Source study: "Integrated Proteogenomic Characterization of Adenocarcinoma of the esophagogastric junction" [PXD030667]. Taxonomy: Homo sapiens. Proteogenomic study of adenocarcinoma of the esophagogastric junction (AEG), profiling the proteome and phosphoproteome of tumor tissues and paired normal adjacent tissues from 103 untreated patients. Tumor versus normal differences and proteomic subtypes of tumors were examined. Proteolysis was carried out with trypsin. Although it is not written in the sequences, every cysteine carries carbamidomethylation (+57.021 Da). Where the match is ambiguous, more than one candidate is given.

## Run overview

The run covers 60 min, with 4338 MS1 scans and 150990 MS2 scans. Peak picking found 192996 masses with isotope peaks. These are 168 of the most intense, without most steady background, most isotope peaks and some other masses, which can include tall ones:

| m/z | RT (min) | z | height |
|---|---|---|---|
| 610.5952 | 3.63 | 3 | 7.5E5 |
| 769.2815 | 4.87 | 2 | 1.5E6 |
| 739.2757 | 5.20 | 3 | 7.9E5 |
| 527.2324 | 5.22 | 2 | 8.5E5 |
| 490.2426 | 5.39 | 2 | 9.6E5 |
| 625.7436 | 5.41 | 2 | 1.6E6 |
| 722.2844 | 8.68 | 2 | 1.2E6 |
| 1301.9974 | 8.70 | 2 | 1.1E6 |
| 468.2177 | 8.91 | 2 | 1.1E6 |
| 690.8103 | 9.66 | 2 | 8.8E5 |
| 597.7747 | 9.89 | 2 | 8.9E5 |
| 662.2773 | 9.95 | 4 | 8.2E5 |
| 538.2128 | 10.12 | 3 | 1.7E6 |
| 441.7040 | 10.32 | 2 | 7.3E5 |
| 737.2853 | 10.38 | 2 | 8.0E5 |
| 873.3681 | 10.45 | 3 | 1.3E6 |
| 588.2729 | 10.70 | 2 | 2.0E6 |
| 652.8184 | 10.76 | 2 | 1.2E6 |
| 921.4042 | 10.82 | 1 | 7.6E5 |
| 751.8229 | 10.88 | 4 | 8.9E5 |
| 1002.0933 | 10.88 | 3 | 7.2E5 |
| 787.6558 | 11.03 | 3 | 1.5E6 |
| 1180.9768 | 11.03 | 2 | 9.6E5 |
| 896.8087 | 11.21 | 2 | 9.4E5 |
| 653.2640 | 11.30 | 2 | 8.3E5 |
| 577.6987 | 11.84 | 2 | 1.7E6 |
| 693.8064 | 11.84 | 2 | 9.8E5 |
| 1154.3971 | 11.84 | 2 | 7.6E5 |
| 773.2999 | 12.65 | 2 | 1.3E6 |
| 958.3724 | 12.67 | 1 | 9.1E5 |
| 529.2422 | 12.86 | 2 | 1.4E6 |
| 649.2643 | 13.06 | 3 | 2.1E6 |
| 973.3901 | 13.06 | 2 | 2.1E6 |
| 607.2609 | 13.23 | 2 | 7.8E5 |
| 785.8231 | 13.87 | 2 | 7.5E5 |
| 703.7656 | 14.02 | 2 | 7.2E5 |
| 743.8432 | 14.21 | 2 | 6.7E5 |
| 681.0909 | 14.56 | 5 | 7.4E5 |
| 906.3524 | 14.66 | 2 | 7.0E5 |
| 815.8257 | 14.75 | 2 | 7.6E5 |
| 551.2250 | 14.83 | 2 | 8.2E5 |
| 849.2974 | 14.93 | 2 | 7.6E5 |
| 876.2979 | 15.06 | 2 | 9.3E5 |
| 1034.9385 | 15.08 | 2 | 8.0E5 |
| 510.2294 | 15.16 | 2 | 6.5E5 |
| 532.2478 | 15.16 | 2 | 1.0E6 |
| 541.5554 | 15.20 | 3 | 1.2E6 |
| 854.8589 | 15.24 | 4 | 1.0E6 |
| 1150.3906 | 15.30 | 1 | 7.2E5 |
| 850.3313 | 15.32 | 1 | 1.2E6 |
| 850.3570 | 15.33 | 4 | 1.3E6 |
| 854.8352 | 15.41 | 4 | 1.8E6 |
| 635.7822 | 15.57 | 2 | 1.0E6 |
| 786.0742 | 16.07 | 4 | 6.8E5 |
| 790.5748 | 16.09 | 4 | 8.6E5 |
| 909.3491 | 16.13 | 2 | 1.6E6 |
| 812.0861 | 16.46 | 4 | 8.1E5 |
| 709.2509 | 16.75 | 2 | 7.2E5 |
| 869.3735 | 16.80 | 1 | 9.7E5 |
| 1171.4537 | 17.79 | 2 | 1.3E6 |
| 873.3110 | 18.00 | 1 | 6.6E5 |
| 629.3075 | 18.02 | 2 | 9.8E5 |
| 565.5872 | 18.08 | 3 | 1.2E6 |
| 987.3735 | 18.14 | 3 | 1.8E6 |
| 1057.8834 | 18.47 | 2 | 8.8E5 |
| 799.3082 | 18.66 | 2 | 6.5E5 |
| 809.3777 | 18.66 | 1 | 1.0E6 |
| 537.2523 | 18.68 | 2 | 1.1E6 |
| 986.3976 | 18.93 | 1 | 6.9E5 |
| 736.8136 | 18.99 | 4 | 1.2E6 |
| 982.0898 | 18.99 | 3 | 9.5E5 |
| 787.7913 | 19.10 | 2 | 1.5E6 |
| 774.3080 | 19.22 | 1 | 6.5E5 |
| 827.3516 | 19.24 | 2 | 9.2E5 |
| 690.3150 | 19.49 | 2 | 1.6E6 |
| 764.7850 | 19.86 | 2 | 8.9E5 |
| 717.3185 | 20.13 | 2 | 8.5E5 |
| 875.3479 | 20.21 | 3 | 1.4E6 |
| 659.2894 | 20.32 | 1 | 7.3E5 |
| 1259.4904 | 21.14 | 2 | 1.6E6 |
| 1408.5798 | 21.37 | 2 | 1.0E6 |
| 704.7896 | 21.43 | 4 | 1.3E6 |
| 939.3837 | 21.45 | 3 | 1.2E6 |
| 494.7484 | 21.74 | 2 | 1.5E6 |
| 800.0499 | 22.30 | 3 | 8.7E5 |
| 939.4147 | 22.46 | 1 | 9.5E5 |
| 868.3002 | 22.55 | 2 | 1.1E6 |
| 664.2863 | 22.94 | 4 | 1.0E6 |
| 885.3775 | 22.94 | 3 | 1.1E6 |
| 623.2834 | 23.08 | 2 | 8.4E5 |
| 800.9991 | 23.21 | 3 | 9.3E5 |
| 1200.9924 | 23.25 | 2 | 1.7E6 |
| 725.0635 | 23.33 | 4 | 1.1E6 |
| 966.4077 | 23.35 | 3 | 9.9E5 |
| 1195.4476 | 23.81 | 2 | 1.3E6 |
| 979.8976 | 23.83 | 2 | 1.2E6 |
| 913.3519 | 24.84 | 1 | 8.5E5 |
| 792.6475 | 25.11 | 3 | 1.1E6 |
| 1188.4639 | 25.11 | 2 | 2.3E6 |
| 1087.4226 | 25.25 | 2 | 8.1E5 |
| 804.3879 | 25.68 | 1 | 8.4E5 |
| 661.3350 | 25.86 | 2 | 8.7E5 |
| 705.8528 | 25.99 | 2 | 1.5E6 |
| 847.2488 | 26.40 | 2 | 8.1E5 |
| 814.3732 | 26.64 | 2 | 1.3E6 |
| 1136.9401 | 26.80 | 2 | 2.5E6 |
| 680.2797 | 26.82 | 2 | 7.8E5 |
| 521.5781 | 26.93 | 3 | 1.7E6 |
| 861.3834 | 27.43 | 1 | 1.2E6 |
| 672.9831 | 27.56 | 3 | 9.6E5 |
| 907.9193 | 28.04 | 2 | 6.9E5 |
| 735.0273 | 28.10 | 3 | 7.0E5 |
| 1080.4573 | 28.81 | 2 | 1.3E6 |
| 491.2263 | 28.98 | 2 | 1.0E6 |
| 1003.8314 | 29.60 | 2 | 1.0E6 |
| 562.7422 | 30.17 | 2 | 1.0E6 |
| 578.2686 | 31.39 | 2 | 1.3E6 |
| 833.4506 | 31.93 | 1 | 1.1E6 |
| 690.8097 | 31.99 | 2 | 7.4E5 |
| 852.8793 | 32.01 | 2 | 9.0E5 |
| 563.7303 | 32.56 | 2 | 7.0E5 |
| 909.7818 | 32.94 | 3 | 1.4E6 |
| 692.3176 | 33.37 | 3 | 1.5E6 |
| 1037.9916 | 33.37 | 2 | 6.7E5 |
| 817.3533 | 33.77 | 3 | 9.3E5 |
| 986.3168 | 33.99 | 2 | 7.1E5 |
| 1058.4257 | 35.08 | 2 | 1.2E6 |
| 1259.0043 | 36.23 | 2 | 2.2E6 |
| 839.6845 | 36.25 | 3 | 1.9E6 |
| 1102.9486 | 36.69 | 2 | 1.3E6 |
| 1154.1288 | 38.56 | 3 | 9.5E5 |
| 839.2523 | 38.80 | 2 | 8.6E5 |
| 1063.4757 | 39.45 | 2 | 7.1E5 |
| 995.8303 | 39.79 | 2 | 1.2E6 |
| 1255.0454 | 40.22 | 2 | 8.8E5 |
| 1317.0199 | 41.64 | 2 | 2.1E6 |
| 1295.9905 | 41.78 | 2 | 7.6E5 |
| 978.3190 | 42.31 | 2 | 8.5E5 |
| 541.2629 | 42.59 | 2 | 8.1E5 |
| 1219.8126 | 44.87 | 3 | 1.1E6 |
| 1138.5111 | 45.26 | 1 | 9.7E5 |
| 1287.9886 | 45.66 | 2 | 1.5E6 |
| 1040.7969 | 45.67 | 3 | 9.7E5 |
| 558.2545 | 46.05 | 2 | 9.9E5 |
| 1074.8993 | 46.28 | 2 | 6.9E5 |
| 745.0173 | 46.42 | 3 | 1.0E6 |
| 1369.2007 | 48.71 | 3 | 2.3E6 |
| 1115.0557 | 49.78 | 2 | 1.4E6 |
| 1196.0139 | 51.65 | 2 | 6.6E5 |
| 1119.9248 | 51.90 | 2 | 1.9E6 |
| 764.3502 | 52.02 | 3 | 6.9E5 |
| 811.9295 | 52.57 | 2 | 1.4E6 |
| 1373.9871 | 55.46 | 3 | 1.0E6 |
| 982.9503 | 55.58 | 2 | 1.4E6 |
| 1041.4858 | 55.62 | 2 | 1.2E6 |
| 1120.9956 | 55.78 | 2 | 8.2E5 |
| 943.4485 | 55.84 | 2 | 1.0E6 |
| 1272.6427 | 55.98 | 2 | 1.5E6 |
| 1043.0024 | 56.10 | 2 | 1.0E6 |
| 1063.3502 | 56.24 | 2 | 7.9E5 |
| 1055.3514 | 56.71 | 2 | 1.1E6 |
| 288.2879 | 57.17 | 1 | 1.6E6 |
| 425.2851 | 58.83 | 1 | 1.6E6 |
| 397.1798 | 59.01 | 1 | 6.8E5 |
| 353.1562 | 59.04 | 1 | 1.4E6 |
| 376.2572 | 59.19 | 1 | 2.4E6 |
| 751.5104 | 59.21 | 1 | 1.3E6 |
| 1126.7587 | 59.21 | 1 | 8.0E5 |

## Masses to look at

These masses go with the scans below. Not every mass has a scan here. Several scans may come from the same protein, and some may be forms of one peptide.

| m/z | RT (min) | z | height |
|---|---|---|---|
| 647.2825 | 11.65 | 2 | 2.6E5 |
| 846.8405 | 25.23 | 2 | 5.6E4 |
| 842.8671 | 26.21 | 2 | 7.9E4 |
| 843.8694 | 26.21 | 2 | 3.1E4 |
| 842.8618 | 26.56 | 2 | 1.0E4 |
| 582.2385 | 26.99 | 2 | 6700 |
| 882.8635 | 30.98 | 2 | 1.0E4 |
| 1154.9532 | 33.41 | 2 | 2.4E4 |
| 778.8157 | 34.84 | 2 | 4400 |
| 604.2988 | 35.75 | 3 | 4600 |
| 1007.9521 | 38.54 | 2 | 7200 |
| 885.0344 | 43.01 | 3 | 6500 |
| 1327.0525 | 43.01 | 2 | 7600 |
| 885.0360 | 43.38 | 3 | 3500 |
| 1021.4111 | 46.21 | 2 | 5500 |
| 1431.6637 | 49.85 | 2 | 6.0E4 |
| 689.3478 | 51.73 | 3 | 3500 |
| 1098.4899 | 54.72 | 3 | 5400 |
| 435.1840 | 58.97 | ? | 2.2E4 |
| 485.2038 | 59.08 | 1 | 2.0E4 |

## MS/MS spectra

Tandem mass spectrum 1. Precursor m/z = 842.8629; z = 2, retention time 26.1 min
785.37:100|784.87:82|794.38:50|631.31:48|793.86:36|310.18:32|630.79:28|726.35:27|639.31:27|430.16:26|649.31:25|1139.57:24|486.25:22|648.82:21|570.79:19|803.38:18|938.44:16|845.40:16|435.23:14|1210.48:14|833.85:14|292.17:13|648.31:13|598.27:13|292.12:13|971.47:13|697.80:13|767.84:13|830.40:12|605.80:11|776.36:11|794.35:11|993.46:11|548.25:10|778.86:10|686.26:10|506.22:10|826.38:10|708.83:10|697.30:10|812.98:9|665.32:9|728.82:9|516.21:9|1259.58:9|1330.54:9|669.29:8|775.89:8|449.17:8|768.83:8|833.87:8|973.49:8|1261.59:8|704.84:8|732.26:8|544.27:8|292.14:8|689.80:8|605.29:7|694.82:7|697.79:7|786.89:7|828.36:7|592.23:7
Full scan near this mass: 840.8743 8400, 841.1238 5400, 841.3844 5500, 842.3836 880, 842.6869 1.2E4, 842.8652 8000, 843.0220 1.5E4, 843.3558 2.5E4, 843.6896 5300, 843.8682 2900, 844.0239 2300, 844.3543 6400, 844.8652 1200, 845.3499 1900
Peptide: YQS(+79.97)SPAKPDSSFYK - 50%; or YQSS(+79.97)PAKPDSSFYK - 40%
Protein: Band 3 anion transport protein (SLC4A1, P02730)
Identified fragments for the first candidate:
| m/z | ion |
|---|---|
| 631.31 | y5 |
| 793.86 | prec-H3PO4++ |
| 310.18 | y2 |
| 1139.57 | y10 |
| 486.25 | y8++ |
| 1210.48 | b11-H2O |
| 648.31 | y12-H3PO4++ |
| 292.12 | b2 |
| 971.47 | y8 |
| 697.80 | y12++ iso1 |
| 826.38 | y7-NH3 |
| 697.30 | y12++ |
| 833.87 | prec-H2O++ |
| 544.27 | y4 |
| 605.29 | y11-NH3++ |

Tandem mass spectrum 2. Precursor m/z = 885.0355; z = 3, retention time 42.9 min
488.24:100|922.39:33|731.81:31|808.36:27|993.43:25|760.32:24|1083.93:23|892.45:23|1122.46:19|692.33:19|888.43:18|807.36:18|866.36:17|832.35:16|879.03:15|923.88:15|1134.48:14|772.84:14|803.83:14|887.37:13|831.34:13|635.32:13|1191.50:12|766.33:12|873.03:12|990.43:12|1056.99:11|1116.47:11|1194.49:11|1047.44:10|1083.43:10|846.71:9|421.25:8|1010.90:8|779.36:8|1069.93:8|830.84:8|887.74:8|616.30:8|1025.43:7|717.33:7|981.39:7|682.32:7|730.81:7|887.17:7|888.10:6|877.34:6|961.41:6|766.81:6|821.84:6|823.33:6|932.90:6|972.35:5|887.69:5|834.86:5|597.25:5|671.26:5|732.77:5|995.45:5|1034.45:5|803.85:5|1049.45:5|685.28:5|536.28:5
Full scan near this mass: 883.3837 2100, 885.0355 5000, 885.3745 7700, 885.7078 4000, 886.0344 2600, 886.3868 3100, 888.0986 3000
Peptide: HIGLDS(+79.97)SSIGSGPGDAEADDGFPESR - 55%; or HIGLDSS(+79.97)SIGSGPGDAEADDGFPESR - 30%; or HIGLDSSS(+79.97)IGSGPGDAEADDGFPESR - 10%
Protein: Rho-associated protein kinase 2 (ROCK2, O75116)
Identified fragments for the first candidate:
| m/z | ion |
|---|---|
| 488.24 | y4 |
| 922.39 | y8 |
| 731.81 | y14++ |
| 993.43 | y9 |
| 760.32 | y15++ |
| 1083.93 | b22++ iso1 |
| 892.45 | b9-H3PO4 |
| 1122.46 | y10 |
| 692.33 | y6 |
| 807.36 | y7 |
| 866.36 | b18++ |
| 832.35 | y17++ |
| 879.03 | prec-H2O+++ |
| 923.88 | b19++ |
| 1134.48 | b11 |
| 803.83 | y16++ |
| 831.34 | b17++ iso1 |
| 635.32 | y5 |
| 1191.50 | b12 |
| 766.33 | b16++ |
| 990.43 | b9 |
| 1116.47 | b11-H2O |
| 1047.44 | b10 |
| 1083.43 | b22++ |
| 421.25 | b4 |
| 779.36 | b8-H3PO4 |
| 830.84 | b17++ |
| 717.33 | b16-H3PO4++ |
| 981.39 | b20++ |
| 730.81 | b15++ |
| 877.34 | b8 |
| 821.84 | b17-H2O++ |
| 823.33 | y17-H2O++ |
| 597.25 | y11++ |
| 1034.45 | b22-H3PO4++ |
| 685.28 | b6-H2O |
| 536.28 | b5 |

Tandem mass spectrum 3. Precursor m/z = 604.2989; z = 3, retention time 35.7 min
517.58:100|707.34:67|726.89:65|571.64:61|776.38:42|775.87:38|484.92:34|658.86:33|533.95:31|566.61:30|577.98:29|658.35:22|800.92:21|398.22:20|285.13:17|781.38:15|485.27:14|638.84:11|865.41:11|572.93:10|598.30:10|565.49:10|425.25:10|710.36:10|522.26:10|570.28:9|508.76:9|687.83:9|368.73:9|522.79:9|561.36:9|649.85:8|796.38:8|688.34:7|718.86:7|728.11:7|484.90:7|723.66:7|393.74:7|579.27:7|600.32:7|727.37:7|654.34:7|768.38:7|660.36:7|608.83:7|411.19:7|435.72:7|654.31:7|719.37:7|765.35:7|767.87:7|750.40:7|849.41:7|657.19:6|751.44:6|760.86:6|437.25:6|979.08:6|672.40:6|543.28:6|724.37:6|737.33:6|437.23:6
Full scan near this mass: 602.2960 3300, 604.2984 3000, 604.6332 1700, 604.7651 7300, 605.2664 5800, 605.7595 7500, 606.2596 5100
Peptide: LFHVRPVT(+79.97)QTDVYR - 90%; or LFHVRPVTQT(+79.97)DVYR - 5%
Protein: Rho-associated protein kinase 2 (ROCK2, O75116)
Identified fragments for the first candidate:
| m/z | ion |
|---|---|
| 517.58 | y12+++ |
| 707.34 | y11++ |
| 726.89 | y12-H3PO4++ |
| 571.64 | prec-H3PO4+++ |
| 776.38 | y12++ iso1 |
| 775.87 | y12++ |
| 566.61 | y13+++ |
| 658.35 | y11-H3PO4++ |
| 398.22 | b3 |
| 781.38 | y6 |
| 638.84 | b11-H3PO4++ |
| 598.30 | prec-H2O+++ |
| 425.25 | b7++ |
| 687.83 | b11++ |
| 608.83 | y10-H3PO4++ |
| 849.41 | y13++ |
| 437.25 | y3 |

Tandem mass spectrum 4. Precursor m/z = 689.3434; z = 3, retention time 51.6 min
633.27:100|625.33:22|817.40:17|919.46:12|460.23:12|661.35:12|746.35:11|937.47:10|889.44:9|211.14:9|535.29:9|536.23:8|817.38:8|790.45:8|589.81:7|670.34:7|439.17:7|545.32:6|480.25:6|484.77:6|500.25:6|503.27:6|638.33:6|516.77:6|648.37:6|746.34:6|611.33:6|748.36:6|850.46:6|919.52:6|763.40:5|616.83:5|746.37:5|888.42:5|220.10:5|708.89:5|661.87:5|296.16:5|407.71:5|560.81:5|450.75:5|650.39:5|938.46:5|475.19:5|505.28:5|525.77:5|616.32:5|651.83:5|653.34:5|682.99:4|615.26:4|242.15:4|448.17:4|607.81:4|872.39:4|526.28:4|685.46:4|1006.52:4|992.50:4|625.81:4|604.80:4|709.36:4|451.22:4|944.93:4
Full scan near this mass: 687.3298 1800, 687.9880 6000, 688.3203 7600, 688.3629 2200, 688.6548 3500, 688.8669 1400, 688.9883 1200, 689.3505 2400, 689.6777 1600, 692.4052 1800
Peptide: EQHLAALSSLQAALPPS(+79.97)PR - 99%
Protein: Exocyst complex component 3-like protein (EXOC3L1, Q86VI1)
Identified fragments:
| m/z | ion |
|---|---|
| 633.27 | y5 |
| 625.33 | b12++ |
| 919.46 | b9-H2O |
| 460.23 | b9-H2O++ |
| 746.35 | y6 |
| 937.47 | b9 |
| 211.14 | internal-LP |
| 535.29 | y5-H3PO4 |
| 536.23 | y4 |
| 790.45 | y8-H3PO4 |
| 589.81 | b11++ |
| 439.17 | y3 |
| 516.77 | b10-H2O++ |
| 648.37 | y6-H3PO4 |
| 763.40 | b7 |
| 616.83 | b12-H2O++ iso1 |
| 888.42 | y8 |
| 475.19 | internal-LPPS(+79.97) |
| 525.77 | b10++ |
| 616.32 | b12-H2O++ |
| 615.26 | y5-H2O |
| 242.15 | internal-LQ |

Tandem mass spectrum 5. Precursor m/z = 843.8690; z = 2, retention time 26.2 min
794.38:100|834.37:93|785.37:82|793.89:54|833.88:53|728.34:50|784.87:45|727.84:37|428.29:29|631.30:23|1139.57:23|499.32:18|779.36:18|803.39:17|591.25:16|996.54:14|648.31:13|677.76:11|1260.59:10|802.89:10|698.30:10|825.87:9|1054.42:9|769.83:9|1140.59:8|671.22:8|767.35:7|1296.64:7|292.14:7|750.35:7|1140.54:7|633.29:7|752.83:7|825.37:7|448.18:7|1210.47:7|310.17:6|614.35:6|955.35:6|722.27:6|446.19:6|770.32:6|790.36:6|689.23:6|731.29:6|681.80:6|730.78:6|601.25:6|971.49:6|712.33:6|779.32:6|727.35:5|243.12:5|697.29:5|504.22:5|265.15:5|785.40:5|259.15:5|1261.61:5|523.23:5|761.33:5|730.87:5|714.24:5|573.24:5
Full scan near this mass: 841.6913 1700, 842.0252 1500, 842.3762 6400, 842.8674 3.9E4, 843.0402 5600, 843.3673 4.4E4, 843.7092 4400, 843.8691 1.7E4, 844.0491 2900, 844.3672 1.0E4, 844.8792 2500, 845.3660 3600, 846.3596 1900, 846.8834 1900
Peptide: no confident match

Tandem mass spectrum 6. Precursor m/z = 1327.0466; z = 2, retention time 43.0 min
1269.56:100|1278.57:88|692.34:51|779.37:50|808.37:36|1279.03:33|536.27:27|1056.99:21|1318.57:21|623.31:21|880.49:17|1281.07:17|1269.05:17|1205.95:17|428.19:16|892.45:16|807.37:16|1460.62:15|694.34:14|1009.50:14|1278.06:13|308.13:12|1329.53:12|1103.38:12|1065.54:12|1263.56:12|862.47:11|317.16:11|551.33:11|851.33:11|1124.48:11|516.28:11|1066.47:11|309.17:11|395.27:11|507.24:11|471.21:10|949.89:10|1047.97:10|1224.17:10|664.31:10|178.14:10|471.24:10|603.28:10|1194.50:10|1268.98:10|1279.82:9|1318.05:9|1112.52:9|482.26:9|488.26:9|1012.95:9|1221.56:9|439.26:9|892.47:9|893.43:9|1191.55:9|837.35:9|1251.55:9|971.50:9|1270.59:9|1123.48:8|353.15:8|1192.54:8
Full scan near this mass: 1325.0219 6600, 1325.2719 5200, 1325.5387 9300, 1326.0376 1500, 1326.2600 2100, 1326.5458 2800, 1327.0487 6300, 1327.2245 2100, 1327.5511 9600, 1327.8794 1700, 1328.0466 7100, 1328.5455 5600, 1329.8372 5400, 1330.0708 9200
Peptide: HIGLDSSSIGS(+79.97)GPGDAEADDGFPESR - 30%; or HIGLDSSS(+79.97)IGSGPGDAEADDGFPESR - 25%; or HIGLDSS(+79.97)SIGSGPGDAEADDGFPESR - 5%
Protein: Rho-associated protein kinase 2 (ROCK2, O75116), if the peptide is right
Identified fragments for the first candidate:
| m/z | ion |
|---|---|
| 692.34 | y6 |
| 779.37 | b8-H2O |
| 1318.57 | prec-NH3++ |
| 623.31 | b6 |
| 892.45 | b9-H2O |
| 807.37 | y7 |
| 1460.62 | b15 |
| 1278.06 | prec-H3PO4++ |
| 1124.48 | y23-H3PO4++ |
| 471.21 | y4-NH3 |
| 1318.05 | prec-H2O++ |

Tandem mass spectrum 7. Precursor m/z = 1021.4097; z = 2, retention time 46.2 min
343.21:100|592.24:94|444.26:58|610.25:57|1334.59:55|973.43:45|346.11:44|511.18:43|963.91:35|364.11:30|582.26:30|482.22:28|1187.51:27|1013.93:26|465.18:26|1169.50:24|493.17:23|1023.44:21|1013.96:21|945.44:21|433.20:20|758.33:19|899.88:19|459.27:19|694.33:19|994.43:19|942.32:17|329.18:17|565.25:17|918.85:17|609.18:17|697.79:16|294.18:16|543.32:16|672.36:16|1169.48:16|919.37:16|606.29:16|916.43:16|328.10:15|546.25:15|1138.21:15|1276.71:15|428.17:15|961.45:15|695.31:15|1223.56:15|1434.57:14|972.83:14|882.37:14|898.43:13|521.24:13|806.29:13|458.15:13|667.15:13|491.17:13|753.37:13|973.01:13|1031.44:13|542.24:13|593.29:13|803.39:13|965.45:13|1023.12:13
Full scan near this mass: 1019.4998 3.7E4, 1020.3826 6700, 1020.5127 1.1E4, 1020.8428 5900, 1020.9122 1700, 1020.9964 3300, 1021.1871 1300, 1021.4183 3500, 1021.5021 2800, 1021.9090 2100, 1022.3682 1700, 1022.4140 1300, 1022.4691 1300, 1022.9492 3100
Peptide: ESM(+15.99)FVFS(+79.97)SDDEEVTPAR - 70%; or ESM(+15.99)FVFSS(+79.97)DDEEVTPAR - 25%
Protein: Sestrin-1 (SESN1, Q9Y6P5)
Identified fragments for the first candidate:
| m/z | ion |
|---|---|
| 343.21 | y3 |
| 592.24 | b5-H2O |
| 444.26 | y4 |
| 610.25 | b5 |
| 1334.59 | y12-H3PO4 |
| 346.11 | b3-H2O |
| 511.18 | b4 |
| 364.11 | b3 |
| 1187.51 | y11-H3PO4 |
| 493.17 | b4-H2O |
| 543.32 | y5 |
| 672.36 | y6 |
| 916.43 | y8 |
| 546.25 | b5-CH4SO |
| 898.43 | y8-H2O |
| 1031.44 | y9 |

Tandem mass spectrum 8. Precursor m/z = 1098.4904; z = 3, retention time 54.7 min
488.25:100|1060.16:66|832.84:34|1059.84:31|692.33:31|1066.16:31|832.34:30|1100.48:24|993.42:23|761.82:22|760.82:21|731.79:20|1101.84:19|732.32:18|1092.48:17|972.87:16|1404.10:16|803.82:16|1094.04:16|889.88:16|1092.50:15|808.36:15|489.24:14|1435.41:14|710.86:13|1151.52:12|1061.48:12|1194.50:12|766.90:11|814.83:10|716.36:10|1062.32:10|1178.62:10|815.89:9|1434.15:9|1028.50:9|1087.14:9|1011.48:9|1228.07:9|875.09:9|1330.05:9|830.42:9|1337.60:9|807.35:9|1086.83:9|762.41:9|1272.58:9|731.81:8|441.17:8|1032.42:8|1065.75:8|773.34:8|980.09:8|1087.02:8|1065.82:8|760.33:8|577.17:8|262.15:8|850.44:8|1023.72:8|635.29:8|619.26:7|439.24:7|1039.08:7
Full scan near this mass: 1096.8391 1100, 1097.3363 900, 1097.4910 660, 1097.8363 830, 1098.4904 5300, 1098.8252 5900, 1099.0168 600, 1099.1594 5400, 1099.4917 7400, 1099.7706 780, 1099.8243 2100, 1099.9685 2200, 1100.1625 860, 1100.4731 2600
Peptide: S(+79.97)QLQALHIGLDSSSIGSGPGDAEADDGFPESR - 75%; or SQLQALHIGLDS(+79.97)SSIGSGPGDAEADDGFPESR - 5%
Protein: Rho-associated protein kinase 2 (ROCK2, O75116), if the peptide is right
Identified fragments for the first candidate:
| m/z | ion |
|---|---|
| 488.25 | y4 |
| 832.84 | y17++ iso1 |
| 692.33 | y6 |
| 832.34 | y17++ |
| 993.42 | y9 |
| 1092.48 | prec-H2O+++ |
| 803.82 | y16++ |
| 766.90 | b15-H3PO4++ |
| 815.89 | b15++ |
| 1434.15 | y29-H2O++ |
| 1028.50 | b9 |
| 1011.48 | b9-NH3 |
| 1330.05 | b27++ |
| 807.35 | y7 |
| 731.81 | y14++ |
| 1065.82 | prec-H3PO4+++ |
| 262.15 | y2 |
| 439.24 | b4-H3PO4 |

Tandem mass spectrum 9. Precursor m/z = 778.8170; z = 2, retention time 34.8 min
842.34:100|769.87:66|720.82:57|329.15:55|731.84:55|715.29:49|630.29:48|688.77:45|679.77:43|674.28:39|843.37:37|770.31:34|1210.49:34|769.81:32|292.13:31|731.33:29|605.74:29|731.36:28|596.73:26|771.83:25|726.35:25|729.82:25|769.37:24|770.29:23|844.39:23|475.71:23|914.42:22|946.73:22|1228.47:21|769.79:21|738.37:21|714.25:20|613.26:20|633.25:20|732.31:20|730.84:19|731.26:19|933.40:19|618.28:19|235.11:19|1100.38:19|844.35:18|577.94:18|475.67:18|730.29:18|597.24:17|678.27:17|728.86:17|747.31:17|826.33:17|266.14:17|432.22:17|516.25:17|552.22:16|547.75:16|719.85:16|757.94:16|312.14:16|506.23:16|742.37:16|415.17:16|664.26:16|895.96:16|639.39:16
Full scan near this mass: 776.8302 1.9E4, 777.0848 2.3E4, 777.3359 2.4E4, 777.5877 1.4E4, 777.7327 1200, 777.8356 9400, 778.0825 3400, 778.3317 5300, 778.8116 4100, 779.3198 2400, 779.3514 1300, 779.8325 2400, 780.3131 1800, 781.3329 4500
Peptide: unknown

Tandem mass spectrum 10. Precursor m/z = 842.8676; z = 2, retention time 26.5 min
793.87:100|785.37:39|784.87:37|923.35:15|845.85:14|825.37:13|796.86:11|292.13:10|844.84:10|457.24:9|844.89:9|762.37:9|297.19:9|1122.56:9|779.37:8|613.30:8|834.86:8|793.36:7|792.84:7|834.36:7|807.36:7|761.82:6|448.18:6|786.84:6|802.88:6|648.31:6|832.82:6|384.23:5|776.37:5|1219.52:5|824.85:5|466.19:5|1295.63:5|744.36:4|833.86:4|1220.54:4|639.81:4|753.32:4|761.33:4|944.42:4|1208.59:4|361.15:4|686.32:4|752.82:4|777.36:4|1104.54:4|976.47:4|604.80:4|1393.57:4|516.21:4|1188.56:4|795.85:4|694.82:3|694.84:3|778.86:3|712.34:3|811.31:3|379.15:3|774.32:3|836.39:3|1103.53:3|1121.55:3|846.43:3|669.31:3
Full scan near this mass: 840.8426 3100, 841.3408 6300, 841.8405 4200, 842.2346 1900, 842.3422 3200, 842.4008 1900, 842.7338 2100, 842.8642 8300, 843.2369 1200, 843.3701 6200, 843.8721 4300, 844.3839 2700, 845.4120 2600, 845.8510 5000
Peptide: YQSSPAKPDSS(+79.97)FYK - 50%; or YQSSPAKPDS(+79.97)SFYK - 50%
Protein: Band 3 anion transport protein (SLC4A1, P02730)
Identified fragments for the first candidate:
| m/z | ion |
|---|---|
| 793.87 | prec-H3PO4++ |
| 923.35 | y7 |
| 825.37 | y7-H3PO4 |
| 292.13 | b2 |
| 457.24 | y3 |
| 762.37 | b7 |
| 297.19 | internal-PAK |
| 613.30 | y5-H3PO4 |
| 834.36 | prec-H2O++ iso1 |
| 448.18 | b4-H2O |
| 648.31 | y12-H3PO4++ |
| 1219.52 | y10 |
| 466.19 | b4 |
| 1295.63 | y12-H3PO4 |
| 744.36 | b7-H2O |
| 833.86 | prec-H2O++ |
| 761.33 | y13++ |
| 1208.59 | y11-H3PO4 |
| 361.15 | b3-H2O |
| 604.80 | y11-H3PO4++ |
| 712.34 | y13-H3PO4++ |
| 379.15 | b3 |
| 1121.55 | y10-H3PO4 |

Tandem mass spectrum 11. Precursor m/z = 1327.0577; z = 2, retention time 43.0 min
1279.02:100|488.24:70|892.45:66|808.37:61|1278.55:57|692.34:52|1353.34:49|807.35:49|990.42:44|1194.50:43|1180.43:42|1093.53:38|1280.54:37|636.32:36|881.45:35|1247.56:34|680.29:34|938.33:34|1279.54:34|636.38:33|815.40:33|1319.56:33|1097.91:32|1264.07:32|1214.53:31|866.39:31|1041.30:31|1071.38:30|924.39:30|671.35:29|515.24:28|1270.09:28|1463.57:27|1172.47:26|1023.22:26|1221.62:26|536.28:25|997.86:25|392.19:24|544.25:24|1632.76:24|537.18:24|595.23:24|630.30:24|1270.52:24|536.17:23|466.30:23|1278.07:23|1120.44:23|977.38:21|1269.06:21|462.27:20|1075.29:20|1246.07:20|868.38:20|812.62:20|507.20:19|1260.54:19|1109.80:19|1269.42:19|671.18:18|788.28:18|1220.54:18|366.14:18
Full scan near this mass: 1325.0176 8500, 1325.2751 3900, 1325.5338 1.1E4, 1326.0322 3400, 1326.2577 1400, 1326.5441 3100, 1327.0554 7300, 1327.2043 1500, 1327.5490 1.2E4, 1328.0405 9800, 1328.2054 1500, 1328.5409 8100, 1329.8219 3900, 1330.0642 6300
Peptide: HIGLDS(+79.97)SSIGSGPGDAEADDGFPESR - 25%; or HIGLDSS(+79.97)SIGSGPGDAEADDGFPESR - 20%; or HIGLDSSS(+79.97)IGSGPGDAEADDGFPESR - 10%
Protein: Rho-associated protein kinase 2 (ROCK2, O75116), if the peptide is right
Identified fragments for the first candidate:
| m/z | ion |
|---|---|
| 488.24 | y4 |
| 892.45 | b9-H3PO4 |
| 692.34 | y6 |
| 807.35 | y7 |
| 990.42 | b9 |
| 1093.53 | b12-H3PO4 |
| 536.28 | b5 |
| 1270.52 | b13-H2O |
| 1278.07 | prec-H3PO4++ |

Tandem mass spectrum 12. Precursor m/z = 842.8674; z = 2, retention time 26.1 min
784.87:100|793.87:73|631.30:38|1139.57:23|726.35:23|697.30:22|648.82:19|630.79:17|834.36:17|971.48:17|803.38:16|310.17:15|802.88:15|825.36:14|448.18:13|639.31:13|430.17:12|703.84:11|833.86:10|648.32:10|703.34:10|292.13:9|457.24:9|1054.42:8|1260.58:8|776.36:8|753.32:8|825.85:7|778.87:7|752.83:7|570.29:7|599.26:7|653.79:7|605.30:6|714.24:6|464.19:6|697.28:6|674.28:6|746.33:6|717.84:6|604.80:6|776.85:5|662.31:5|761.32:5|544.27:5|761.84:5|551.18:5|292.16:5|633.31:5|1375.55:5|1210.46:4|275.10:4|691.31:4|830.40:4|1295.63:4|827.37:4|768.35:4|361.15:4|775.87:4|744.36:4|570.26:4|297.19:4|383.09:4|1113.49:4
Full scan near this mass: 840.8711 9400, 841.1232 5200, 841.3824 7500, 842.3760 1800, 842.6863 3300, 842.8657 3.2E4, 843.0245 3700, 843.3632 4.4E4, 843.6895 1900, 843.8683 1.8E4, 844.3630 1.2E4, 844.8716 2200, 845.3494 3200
Peptide: YQSS(+79.97)PAKPDSSFYK - 98%
Protein: Band 3 anion transport protein (SLC4A1, P02730)
Identified fragments:
| m/z | ion |
|---|---|
| 793.87 | prec-H3PO4++ |
| 631.30 | y5 |
| 1139.57 | y10 |
| 697.30 | y12++ |
| 834.36 | prec-NH3++ |
| 971.48 | y8 |
| 310.17 | y2 |
| 448.18 | b4-H3PO4 |
| 833.86 | prec-H2O++ |
| 648.32 | y12-H3PO4++ |
| 292.13 | b2 |
| 457.24 | y3 |
| 1054.42 | b9 |
| 570.29 | y10++ |
| 653.79 | y11++ |
| 605.30 | y11-H3PO4++ iso1 |
| 714.24 | b6 |
| 464.19 | internal-S(+79.97)PAK |
| 697.28 | internal-PDSSFY |
| 746.33 | y6 |
| 604.80 | y11-H3PO4++ |
| 761.32 | y13++ |
| 544.27 | y4 |
| 292.16 | y2-H2O |
| 1375.55 | b12 |
| 1210.46 | b11-H2O |
| 275.10 | b2-NH3 |
| 1295.63 | y12-H3PO4 |
| 361.15 | b3-H2O |
| 744.36 | b7-H3PO4 |
| 297.19 | internal-PAK |
| 383.09 | internal-QSS(+79.97) |

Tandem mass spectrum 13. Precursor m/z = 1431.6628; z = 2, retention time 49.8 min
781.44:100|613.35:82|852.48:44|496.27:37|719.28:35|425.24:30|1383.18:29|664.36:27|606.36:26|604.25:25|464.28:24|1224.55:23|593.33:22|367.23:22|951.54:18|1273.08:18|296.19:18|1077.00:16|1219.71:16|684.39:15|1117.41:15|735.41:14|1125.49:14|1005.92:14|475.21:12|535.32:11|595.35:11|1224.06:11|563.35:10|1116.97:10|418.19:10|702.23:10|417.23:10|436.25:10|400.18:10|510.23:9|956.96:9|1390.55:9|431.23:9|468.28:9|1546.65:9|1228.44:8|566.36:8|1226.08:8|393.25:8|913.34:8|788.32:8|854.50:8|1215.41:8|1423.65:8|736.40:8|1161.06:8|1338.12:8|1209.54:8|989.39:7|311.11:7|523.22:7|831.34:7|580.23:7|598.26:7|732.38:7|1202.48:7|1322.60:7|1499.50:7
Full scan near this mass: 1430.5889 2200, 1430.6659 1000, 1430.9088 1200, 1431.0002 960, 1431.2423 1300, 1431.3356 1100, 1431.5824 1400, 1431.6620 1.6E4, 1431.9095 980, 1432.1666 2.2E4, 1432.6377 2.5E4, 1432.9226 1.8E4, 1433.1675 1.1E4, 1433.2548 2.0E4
Peptide: no confident match

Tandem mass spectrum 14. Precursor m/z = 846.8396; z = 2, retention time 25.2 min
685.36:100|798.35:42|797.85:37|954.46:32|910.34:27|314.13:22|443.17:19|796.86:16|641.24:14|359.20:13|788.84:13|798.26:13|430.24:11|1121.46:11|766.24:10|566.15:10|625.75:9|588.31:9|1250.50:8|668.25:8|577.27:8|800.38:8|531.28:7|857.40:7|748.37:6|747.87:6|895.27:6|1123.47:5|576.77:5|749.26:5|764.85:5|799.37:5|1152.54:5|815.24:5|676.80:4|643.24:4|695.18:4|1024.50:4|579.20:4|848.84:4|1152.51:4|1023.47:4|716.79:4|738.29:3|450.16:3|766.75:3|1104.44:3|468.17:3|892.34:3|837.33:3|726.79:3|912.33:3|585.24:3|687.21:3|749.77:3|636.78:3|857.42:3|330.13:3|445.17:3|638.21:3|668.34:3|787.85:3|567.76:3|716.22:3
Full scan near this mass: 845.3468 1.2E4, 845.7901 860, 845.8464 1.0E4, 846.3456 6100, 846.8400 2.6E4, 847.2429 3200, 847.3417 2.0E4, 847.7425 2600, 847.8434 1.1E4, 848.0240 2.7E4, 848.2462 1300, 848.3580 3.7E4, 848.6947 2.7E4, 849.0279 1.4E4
Peptide: no reliable match

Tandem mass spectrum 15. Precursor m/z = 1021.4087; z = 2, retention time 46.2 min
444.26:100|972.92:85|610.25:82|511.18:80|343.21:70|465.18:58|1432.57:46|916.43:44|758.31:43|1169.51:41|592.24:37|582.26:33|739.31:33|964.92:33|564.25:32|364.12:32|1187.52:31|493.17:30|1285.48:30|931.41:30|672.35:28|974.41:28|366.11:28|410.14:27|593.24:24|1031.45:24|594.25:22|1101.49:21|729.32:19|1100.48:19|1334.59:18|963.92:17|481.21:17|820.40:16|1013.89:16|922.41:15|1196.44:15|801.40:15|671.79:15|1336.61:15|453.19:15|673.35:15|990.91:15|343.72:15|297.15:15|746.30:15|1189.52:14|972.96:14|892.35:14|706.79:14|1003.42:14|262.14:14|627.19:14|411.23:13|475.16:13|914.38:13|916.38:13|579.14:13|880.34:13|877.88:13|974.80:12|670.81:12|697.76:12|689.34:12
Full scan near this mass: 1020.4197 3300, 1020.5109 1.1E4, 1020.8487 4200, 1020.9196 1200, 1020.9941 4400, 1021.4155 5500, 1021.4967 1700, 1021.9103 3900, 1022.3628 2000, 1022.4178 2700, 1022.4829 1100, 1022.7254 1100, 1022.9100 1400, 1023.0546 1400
Peptide: ESM(+15.99)FVFSS(+79.97)DDEEVTPAR - 90%; or ESM(+15.99)FVFS(+79.97)SDDEEVTPAR - 5%
Protein: Sestrin-1 (SESN1, Q9Y6P5)
Identified fragments for the first candidate:
| m/z | ion |
|---|---|
| 444.26 | y4 |
| 610.25 | b5 |
| 511.18 | b4 |
| 343.21 | y3 |
| 1432.57 | y12 |
| 916.43 | y8 |
| 592.24 | b5-H2O |
| 582.26 | a5 |
| 739.31 | b6-H2O |
| 364.12 | b3 |
| 1187.52 | y11-H3PO4 |
| 493.17 | b4-H2O |
| 1285.48 | y11 |
| 672.35 | y6 |
| 1031.45 | y9 |
| 594.25 | y11-H3PO4++ |
| 1101.49 | y10-H3PO4 iso1 |
| 1100.48 | y10-H3PO4 |
| 1334.59 | y12-H3PO4 |
| 481.21 | internal-SM(+15.99)FV |
| 801.40 | y7 |

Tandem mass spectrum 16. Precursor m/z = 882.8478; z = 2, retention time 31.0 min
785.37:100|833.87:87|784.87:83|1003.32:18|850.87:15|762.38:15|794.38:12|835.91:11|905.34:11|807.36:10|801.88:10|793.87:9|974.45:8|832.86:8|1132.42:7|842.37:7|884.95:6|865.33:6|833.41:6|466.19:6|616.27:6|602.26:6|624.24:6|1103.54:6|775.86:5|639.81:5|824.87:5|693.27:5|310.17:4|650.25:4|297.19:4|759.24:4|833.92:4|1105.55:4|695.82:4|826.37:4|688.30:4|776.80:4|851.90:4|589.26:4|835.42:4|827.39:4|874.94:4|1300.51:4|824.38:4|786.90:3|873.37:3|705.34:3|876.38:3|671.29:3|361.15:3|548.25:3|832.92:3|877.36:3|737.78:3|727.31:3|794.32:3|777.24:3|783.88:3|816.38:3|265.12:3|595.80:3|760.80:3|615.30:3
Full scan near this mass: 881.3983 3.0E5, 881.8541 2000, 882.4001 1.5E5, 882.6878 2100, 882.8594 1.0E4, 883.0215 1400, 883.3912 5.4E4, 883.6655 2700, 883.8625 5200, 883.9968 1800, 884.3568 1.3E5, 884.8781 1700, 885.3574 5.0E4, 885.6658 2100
Peptide: YQSSPAKPDS(+79.97)S(+79.97)FYK - 85%; or YQSSPAKPDS(+79.97)SFY(+79.97)K - 15%
Protein: Band 3 anion transport protein (SLC4A1, P02730)
Identified fragments for the first candidate:
| m/z | ion |
|---|---|
| 833.87 | prec-H3PO4++ |
| 1003.32 | y7 |
| 762.38 | b7 |
| 905.34 | y7-H3PO4 |
| 974.45 | b9 |
| 466.19 | b4 |
| 616.27 | b6-H2O |
| 624.24 | y4 |
| 693.27 | y5-H3PO4 |
| 310.17 | y2 |
| 650.25 | y10++ |
| 297.19 | internal-PAK |
| 688.30 | y12-H3PO4++ |
| 361.15 | b3-H2O |
| 760.80 | b13-H3PO4++ |

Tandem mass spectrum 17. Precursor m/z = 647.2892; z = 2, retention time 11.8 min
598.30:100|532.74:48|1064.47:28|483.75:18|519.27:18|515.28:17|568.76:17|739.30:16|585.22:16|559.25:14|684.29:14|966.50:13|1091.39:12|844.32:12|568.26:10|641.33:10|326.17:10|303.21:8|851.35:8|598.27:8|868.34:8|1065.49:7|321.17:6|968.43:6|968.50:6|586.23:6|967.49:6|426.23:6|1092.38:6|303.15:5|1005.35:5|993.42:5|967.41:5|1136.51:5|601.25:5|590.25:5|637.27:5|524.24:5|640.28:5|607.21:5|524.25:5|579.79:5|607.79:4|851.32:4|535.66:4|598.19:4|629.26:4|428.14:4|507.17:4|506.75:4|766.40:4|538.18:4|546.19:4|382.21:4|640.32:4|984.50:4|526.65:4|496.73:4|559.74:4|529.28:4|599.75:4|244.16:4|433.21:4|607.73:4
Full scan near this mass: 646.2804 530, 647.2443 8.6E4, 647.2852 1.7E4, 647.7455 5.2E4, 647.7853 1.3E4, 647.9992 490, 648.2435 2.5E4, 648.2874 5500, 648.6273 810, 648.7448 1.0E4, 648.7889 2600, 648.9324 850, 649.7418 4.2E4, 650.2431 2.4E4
Peptide: SAAPVEGS(+79.97)PDRK - 99%
Protein: Rab11 family-interacting protein 5 (RAB11FIP5, Q9BXF6)
Identified fragments:
| m/z | ion |
|---|---|
| 598.30 | prec-H3PO4++ |
| 532.74 | y9++ |
| 1064.47 | y9 |
| 483.75 | y9-H3PO4++ |
| 519.27 | y10-H3PO4++ |
| 515.28 | y4 |
| 739.30 | y6 |
| 559.25 | y10-H2O++ |
| 966.50 | y9-H3PO4 |
| 568.26 | y10++ |
| 641.33 | y6-H3PO4 |
| 326.17 | internal-PVE |
| 303.21 | y2 |
| 868.34 | y7 |
| 321.17 | y6-H3PO4++ |
| 426.23 | b5 |
| 967.41 | y8 |
| 851.32 | y7-NH3 |
| 559.74 | y10-NH3++ |

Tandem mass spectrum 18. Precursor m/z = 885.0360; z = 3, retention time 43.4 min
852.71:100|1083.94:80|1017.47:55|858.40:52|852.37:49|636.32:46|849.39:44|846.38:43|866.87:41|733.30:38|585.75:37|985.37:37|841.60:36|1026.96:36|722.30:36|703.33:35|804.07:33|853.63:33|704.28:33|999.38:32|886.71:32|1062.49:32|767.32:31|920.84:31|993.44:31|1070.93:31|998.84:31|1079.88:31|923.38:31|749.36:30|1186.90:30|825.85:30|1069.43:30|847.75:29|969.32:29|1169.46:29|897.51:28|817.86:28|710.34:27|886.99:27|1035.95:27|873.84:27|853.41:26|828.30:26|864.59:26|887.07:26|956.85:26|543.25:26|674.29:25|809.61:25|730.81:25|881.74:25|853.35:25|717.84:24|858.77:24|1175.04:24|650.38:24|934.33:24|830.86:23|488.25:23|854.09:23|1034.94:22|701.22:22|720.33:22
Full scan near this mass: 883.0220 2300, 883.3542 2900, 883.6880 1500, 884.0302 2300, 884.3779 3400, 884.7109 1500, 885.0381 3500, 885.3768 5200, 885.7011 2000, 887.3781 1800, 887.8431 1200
Peptide: not identified

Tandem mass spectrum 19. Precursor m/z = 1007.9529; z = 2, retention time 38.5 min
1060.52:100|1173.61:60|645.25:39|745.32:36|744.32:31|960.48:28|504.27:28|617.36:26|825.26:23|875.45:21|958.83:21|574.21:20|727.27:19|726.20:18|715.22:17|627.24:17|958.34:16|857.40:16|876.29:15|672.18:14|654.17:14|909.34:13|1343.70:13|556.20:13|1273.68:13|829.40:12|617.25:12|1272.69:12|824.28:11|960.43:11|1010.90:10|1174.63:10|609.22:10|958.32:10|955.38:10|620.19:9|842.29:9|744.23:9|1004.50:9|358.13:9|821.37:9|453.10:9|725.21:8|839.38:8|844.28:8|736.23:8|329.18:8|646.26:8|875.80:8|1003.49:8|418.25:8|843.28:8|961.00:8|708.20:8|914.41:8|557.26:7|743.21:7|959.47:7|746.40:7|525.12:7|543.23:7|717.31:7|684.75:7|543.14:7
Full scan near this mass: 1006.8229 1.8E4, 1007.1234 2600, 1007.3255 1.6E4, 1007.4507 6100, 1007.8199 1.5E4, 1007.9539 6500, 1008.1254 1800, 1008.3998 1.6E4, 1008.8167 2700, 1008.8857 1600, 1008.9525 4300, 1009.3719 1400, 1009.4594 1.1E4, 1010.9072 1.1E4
Peptide: S(+79.97)NSSSEAVLGQEELSAQAK - 35%; or SNS(+79.97)SSEAVLGQEELSAQAK - 30%; or SNSS(+79.97)SEAVLGQEELSAQAK - 25%; or SNSSS(+79.97)EAVLGQEELSAQAK - 5%
Protein: Rab11 family-interacting protein 5 (RAB11FIP5, Q9BXF6)
Identified fragments for the first candidate:
| m/z | ion |
|---|---|
| 1060.52 | y10 |
| 1173.61 | y11 |
| 645.25 | b7-H3PO4 |
| 744.32 | b8-H3PO4 |
| 504.27 | y5 |
| 617.36 | y6 |
| 825.26 | b8-NH3 |
| 875.45 | y8 |
| 574.21 | b6-H3PO4 |
| 726.20 | b7-NH3 |
| 857.40 | b9-H3PO4 |
| 672.18 | b6 |
| 654.17 | b6-H2O |
| 1343.70 | y13 |
| 1272.69 | y12 |
| 824.28 | b8-H2O |
| 955.38 | b9 |
| 842.29 | b8 |
| 1004.50 | y9 iso1 |
| 358.13 | b4-H3PO4 |
| 725.21 | b7-H2O |
| 329.18 | y3-NH3 |
| 1003.49 | y9 |
| 914.41 | b10-H3PO4 |
| 746.40 | y7 |
| 525.12 | b5-H2O |
| 543.14 | b5 |

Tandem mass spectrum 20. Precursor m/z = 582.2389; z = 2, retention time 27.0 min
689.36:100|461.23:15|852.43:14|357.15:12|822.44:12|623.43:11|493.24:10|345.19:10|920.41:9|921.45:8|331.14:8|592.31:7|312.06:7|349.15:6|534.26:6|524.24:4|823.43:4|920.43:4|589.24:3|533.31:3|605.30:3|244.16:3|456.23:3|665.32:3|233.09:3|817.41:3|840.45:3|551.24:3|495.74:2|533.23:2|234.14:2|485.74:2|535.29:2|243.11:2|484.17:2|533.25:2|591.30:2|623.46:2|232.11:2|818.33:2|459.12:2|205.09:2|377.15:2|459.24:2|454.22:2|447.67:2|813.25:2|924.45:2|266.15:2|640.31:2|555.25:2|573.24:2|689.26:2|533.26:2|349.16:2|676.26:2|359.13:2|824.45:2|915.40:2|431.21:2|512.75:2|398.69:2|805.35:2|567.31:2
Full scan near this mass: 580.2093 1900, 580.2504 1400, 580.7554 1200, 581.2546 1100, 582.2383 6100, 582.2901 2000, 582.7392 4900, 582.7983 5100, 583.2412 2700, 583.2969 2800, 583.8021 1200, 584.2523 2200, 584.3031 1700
Peptide: GSS(+79.97)YPVCVSK - 90%; or GS(+79.97)SYPVCVSK - 5%
Protein: 2'-5'-oligoadenylate synthase 1 (OAS1, P00973)
Identified fragments for the first candidate:
| m/z | ion |
|---|---|
| 689.36 | y6 |
| 461.23 | y8-H3PO4++ |
| 852.43 | y7 |
| 493.24 | y4 |
| 345.19 | y6++ |
| 921.45 | y8-H3PO4 |
| 592.31 | y5 |
| 312.06 | b3 |
| 456.23 | internal-PVCV |
| 234.14 | y2 |
| 533.25 | prec-H3PO4++ |
| 813.25 | b7-H2O |
| 573.24 | prec-H2O++ |

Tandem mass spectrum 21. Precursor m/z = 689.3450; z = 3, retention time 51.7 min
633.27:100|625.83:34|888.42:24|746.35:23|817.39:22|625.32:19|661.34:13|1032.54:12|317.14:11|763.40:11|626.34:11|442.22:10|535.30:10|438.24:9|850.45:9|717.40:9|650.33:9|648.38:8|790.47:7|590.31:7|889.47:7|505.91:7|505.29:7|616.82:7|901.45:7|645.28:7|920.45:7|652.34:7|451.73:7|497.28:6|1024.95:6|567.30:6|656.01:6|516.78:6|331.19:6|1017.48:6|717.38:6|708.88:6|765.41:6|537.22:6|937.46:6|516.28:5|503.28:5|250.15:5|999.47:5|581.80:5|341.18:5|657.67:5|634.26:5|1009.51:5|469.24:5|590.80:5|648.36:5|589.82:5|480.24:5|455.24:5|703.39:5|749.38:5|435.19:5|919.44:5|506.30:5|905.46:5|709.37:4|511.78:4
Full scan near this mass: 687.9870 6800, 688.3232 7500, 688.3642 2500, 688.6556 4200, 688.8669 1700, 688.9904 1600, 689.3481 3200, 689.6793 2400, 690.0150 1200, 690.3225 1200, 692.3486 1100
Same precursor as scan 4 and at about the same time. Recurring here: that scan's b7, b9, b11++, b12++, y5, y6 and y8.
Peptide: EQHLAALSSLQAALPPS(+79.97)PR - 99%
Protein: Exocyst complex component 3-like protein (EXOC3L1, Q86VI1)
Identified fragments:
| m/z | ion |
|---|---|
| 633.27 | y5 |
| 888.42 | y8 |
| 746.35 | y6 |
| 817.39 | y7 |
| 625.32 | b12++ |
| 1032.54 | b10-H2O |
| 317.14 | y5++ |
| 763.40 | b7 |
| 535.30 | y5-H3PO4 |
| 438.24 | y4-H3PO4 |
| 850.45 | b8 |
| 717.40 | b14++ |
| 650.33 | b6 |
| 648.38 | y6-H3PO4 |
| 790.47 | y8-H3PO4 |
| 616.82 | b12-NH3++ |
| 920.45 | b9-NH3 |
| 652.34 | b13-NH3++ |
| 516.78 | b10-H2O++ |
| 708.88 | b14-NH3++ |
| 937.46 | b9 |
| 999.47 | y9-NH3 |
| 469.24 | b9++ |
| 589.82 | b11++ |
| 919.44 | b9-H2O |

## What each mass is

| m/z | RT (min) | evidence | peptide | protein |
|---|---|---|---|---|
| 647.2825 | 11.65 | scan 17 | SAAPVEGS(+79.97)PDRK | RAB11FIP5 |
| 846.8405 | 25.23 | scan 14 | unassigned | - |
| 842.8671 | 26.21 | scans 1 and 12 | YQSS(+79.97)PAKPDSSFYK | SLC4A1 |
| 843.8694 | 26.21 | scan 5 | unassigned | - |
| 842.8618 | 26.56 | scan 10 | YQSSPAKPDSS(+79.97)FYK (site uncertain) | SLC4A1 |
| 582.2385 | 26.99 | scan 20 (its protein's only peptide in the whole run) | GSS(+79.97)YPVCVSK (site uncertain) | OAS1 (rests on one peptide) |
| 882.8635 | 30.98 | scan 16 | YQSSPAKPDS(+79.97)S(+79.97)FYK (site uncertain) | SLC4A1 |
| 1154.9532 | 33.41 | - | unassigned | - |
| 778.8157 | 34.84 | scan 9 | unassigned | - |
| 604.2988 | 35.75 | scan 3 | LFHVRPVT(+79.97)QTDVYR (site uncertain) | ROCK2 |
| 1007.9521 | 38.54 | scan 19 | S(+79.97)NSSSEAVLGQEELSAQAK (site uncertain) | RAB11FIP5 |
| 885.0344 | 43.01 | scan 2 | HIGLDS(+79.97)SSIGSGPGDAEADDGFPESR (site uncertain) | ROCK2 |
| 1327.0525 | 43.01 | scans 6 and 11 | HIGLDSSSIGS(+79.97)GPGDAEADDGFPESR (only a guess) | ROCK2, if the peptide is right |
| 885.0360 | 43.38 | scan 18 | unassigned | - |
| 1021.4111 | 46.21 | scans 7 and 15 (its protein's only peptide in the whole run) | ESM(+15.99)FVFSS(+79.97)DDEEVTPAR (site uncertain) | SESN1 (rests on one peptide) |
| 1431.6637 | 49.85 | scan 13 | unassigned | - |
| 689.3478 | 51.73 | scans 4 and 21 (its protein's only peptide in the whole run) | EQHLAALSSLQAALPPS(+79.97)PR | EXOC3L1 (rests on one peptide) |
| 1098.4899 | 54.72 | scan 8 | S(+79.97)QLQALHIGLDSSSIGSGPGDAEADDGFPESR (uncertain) | ROCK2, if the peptide is right |
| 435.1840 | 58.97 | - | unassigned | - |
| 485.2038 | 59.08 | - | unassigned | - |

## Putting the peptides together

- Scans 2 and 3: 2 peptides of Rho-associated protein kinase 2 (ROCK2, O75116). These scans cover residues 1127-1152 and 1205-1218 of its 1388 residues. Scans 6, 8 and 11 may belong here too.
- Scans 17 and 19: 2 peptides of Rab11 family-interacting protein 5 (RAB11FIP5, Q9BXF6). These scans cover residues 393-411 and 531-542 of its 653 residues.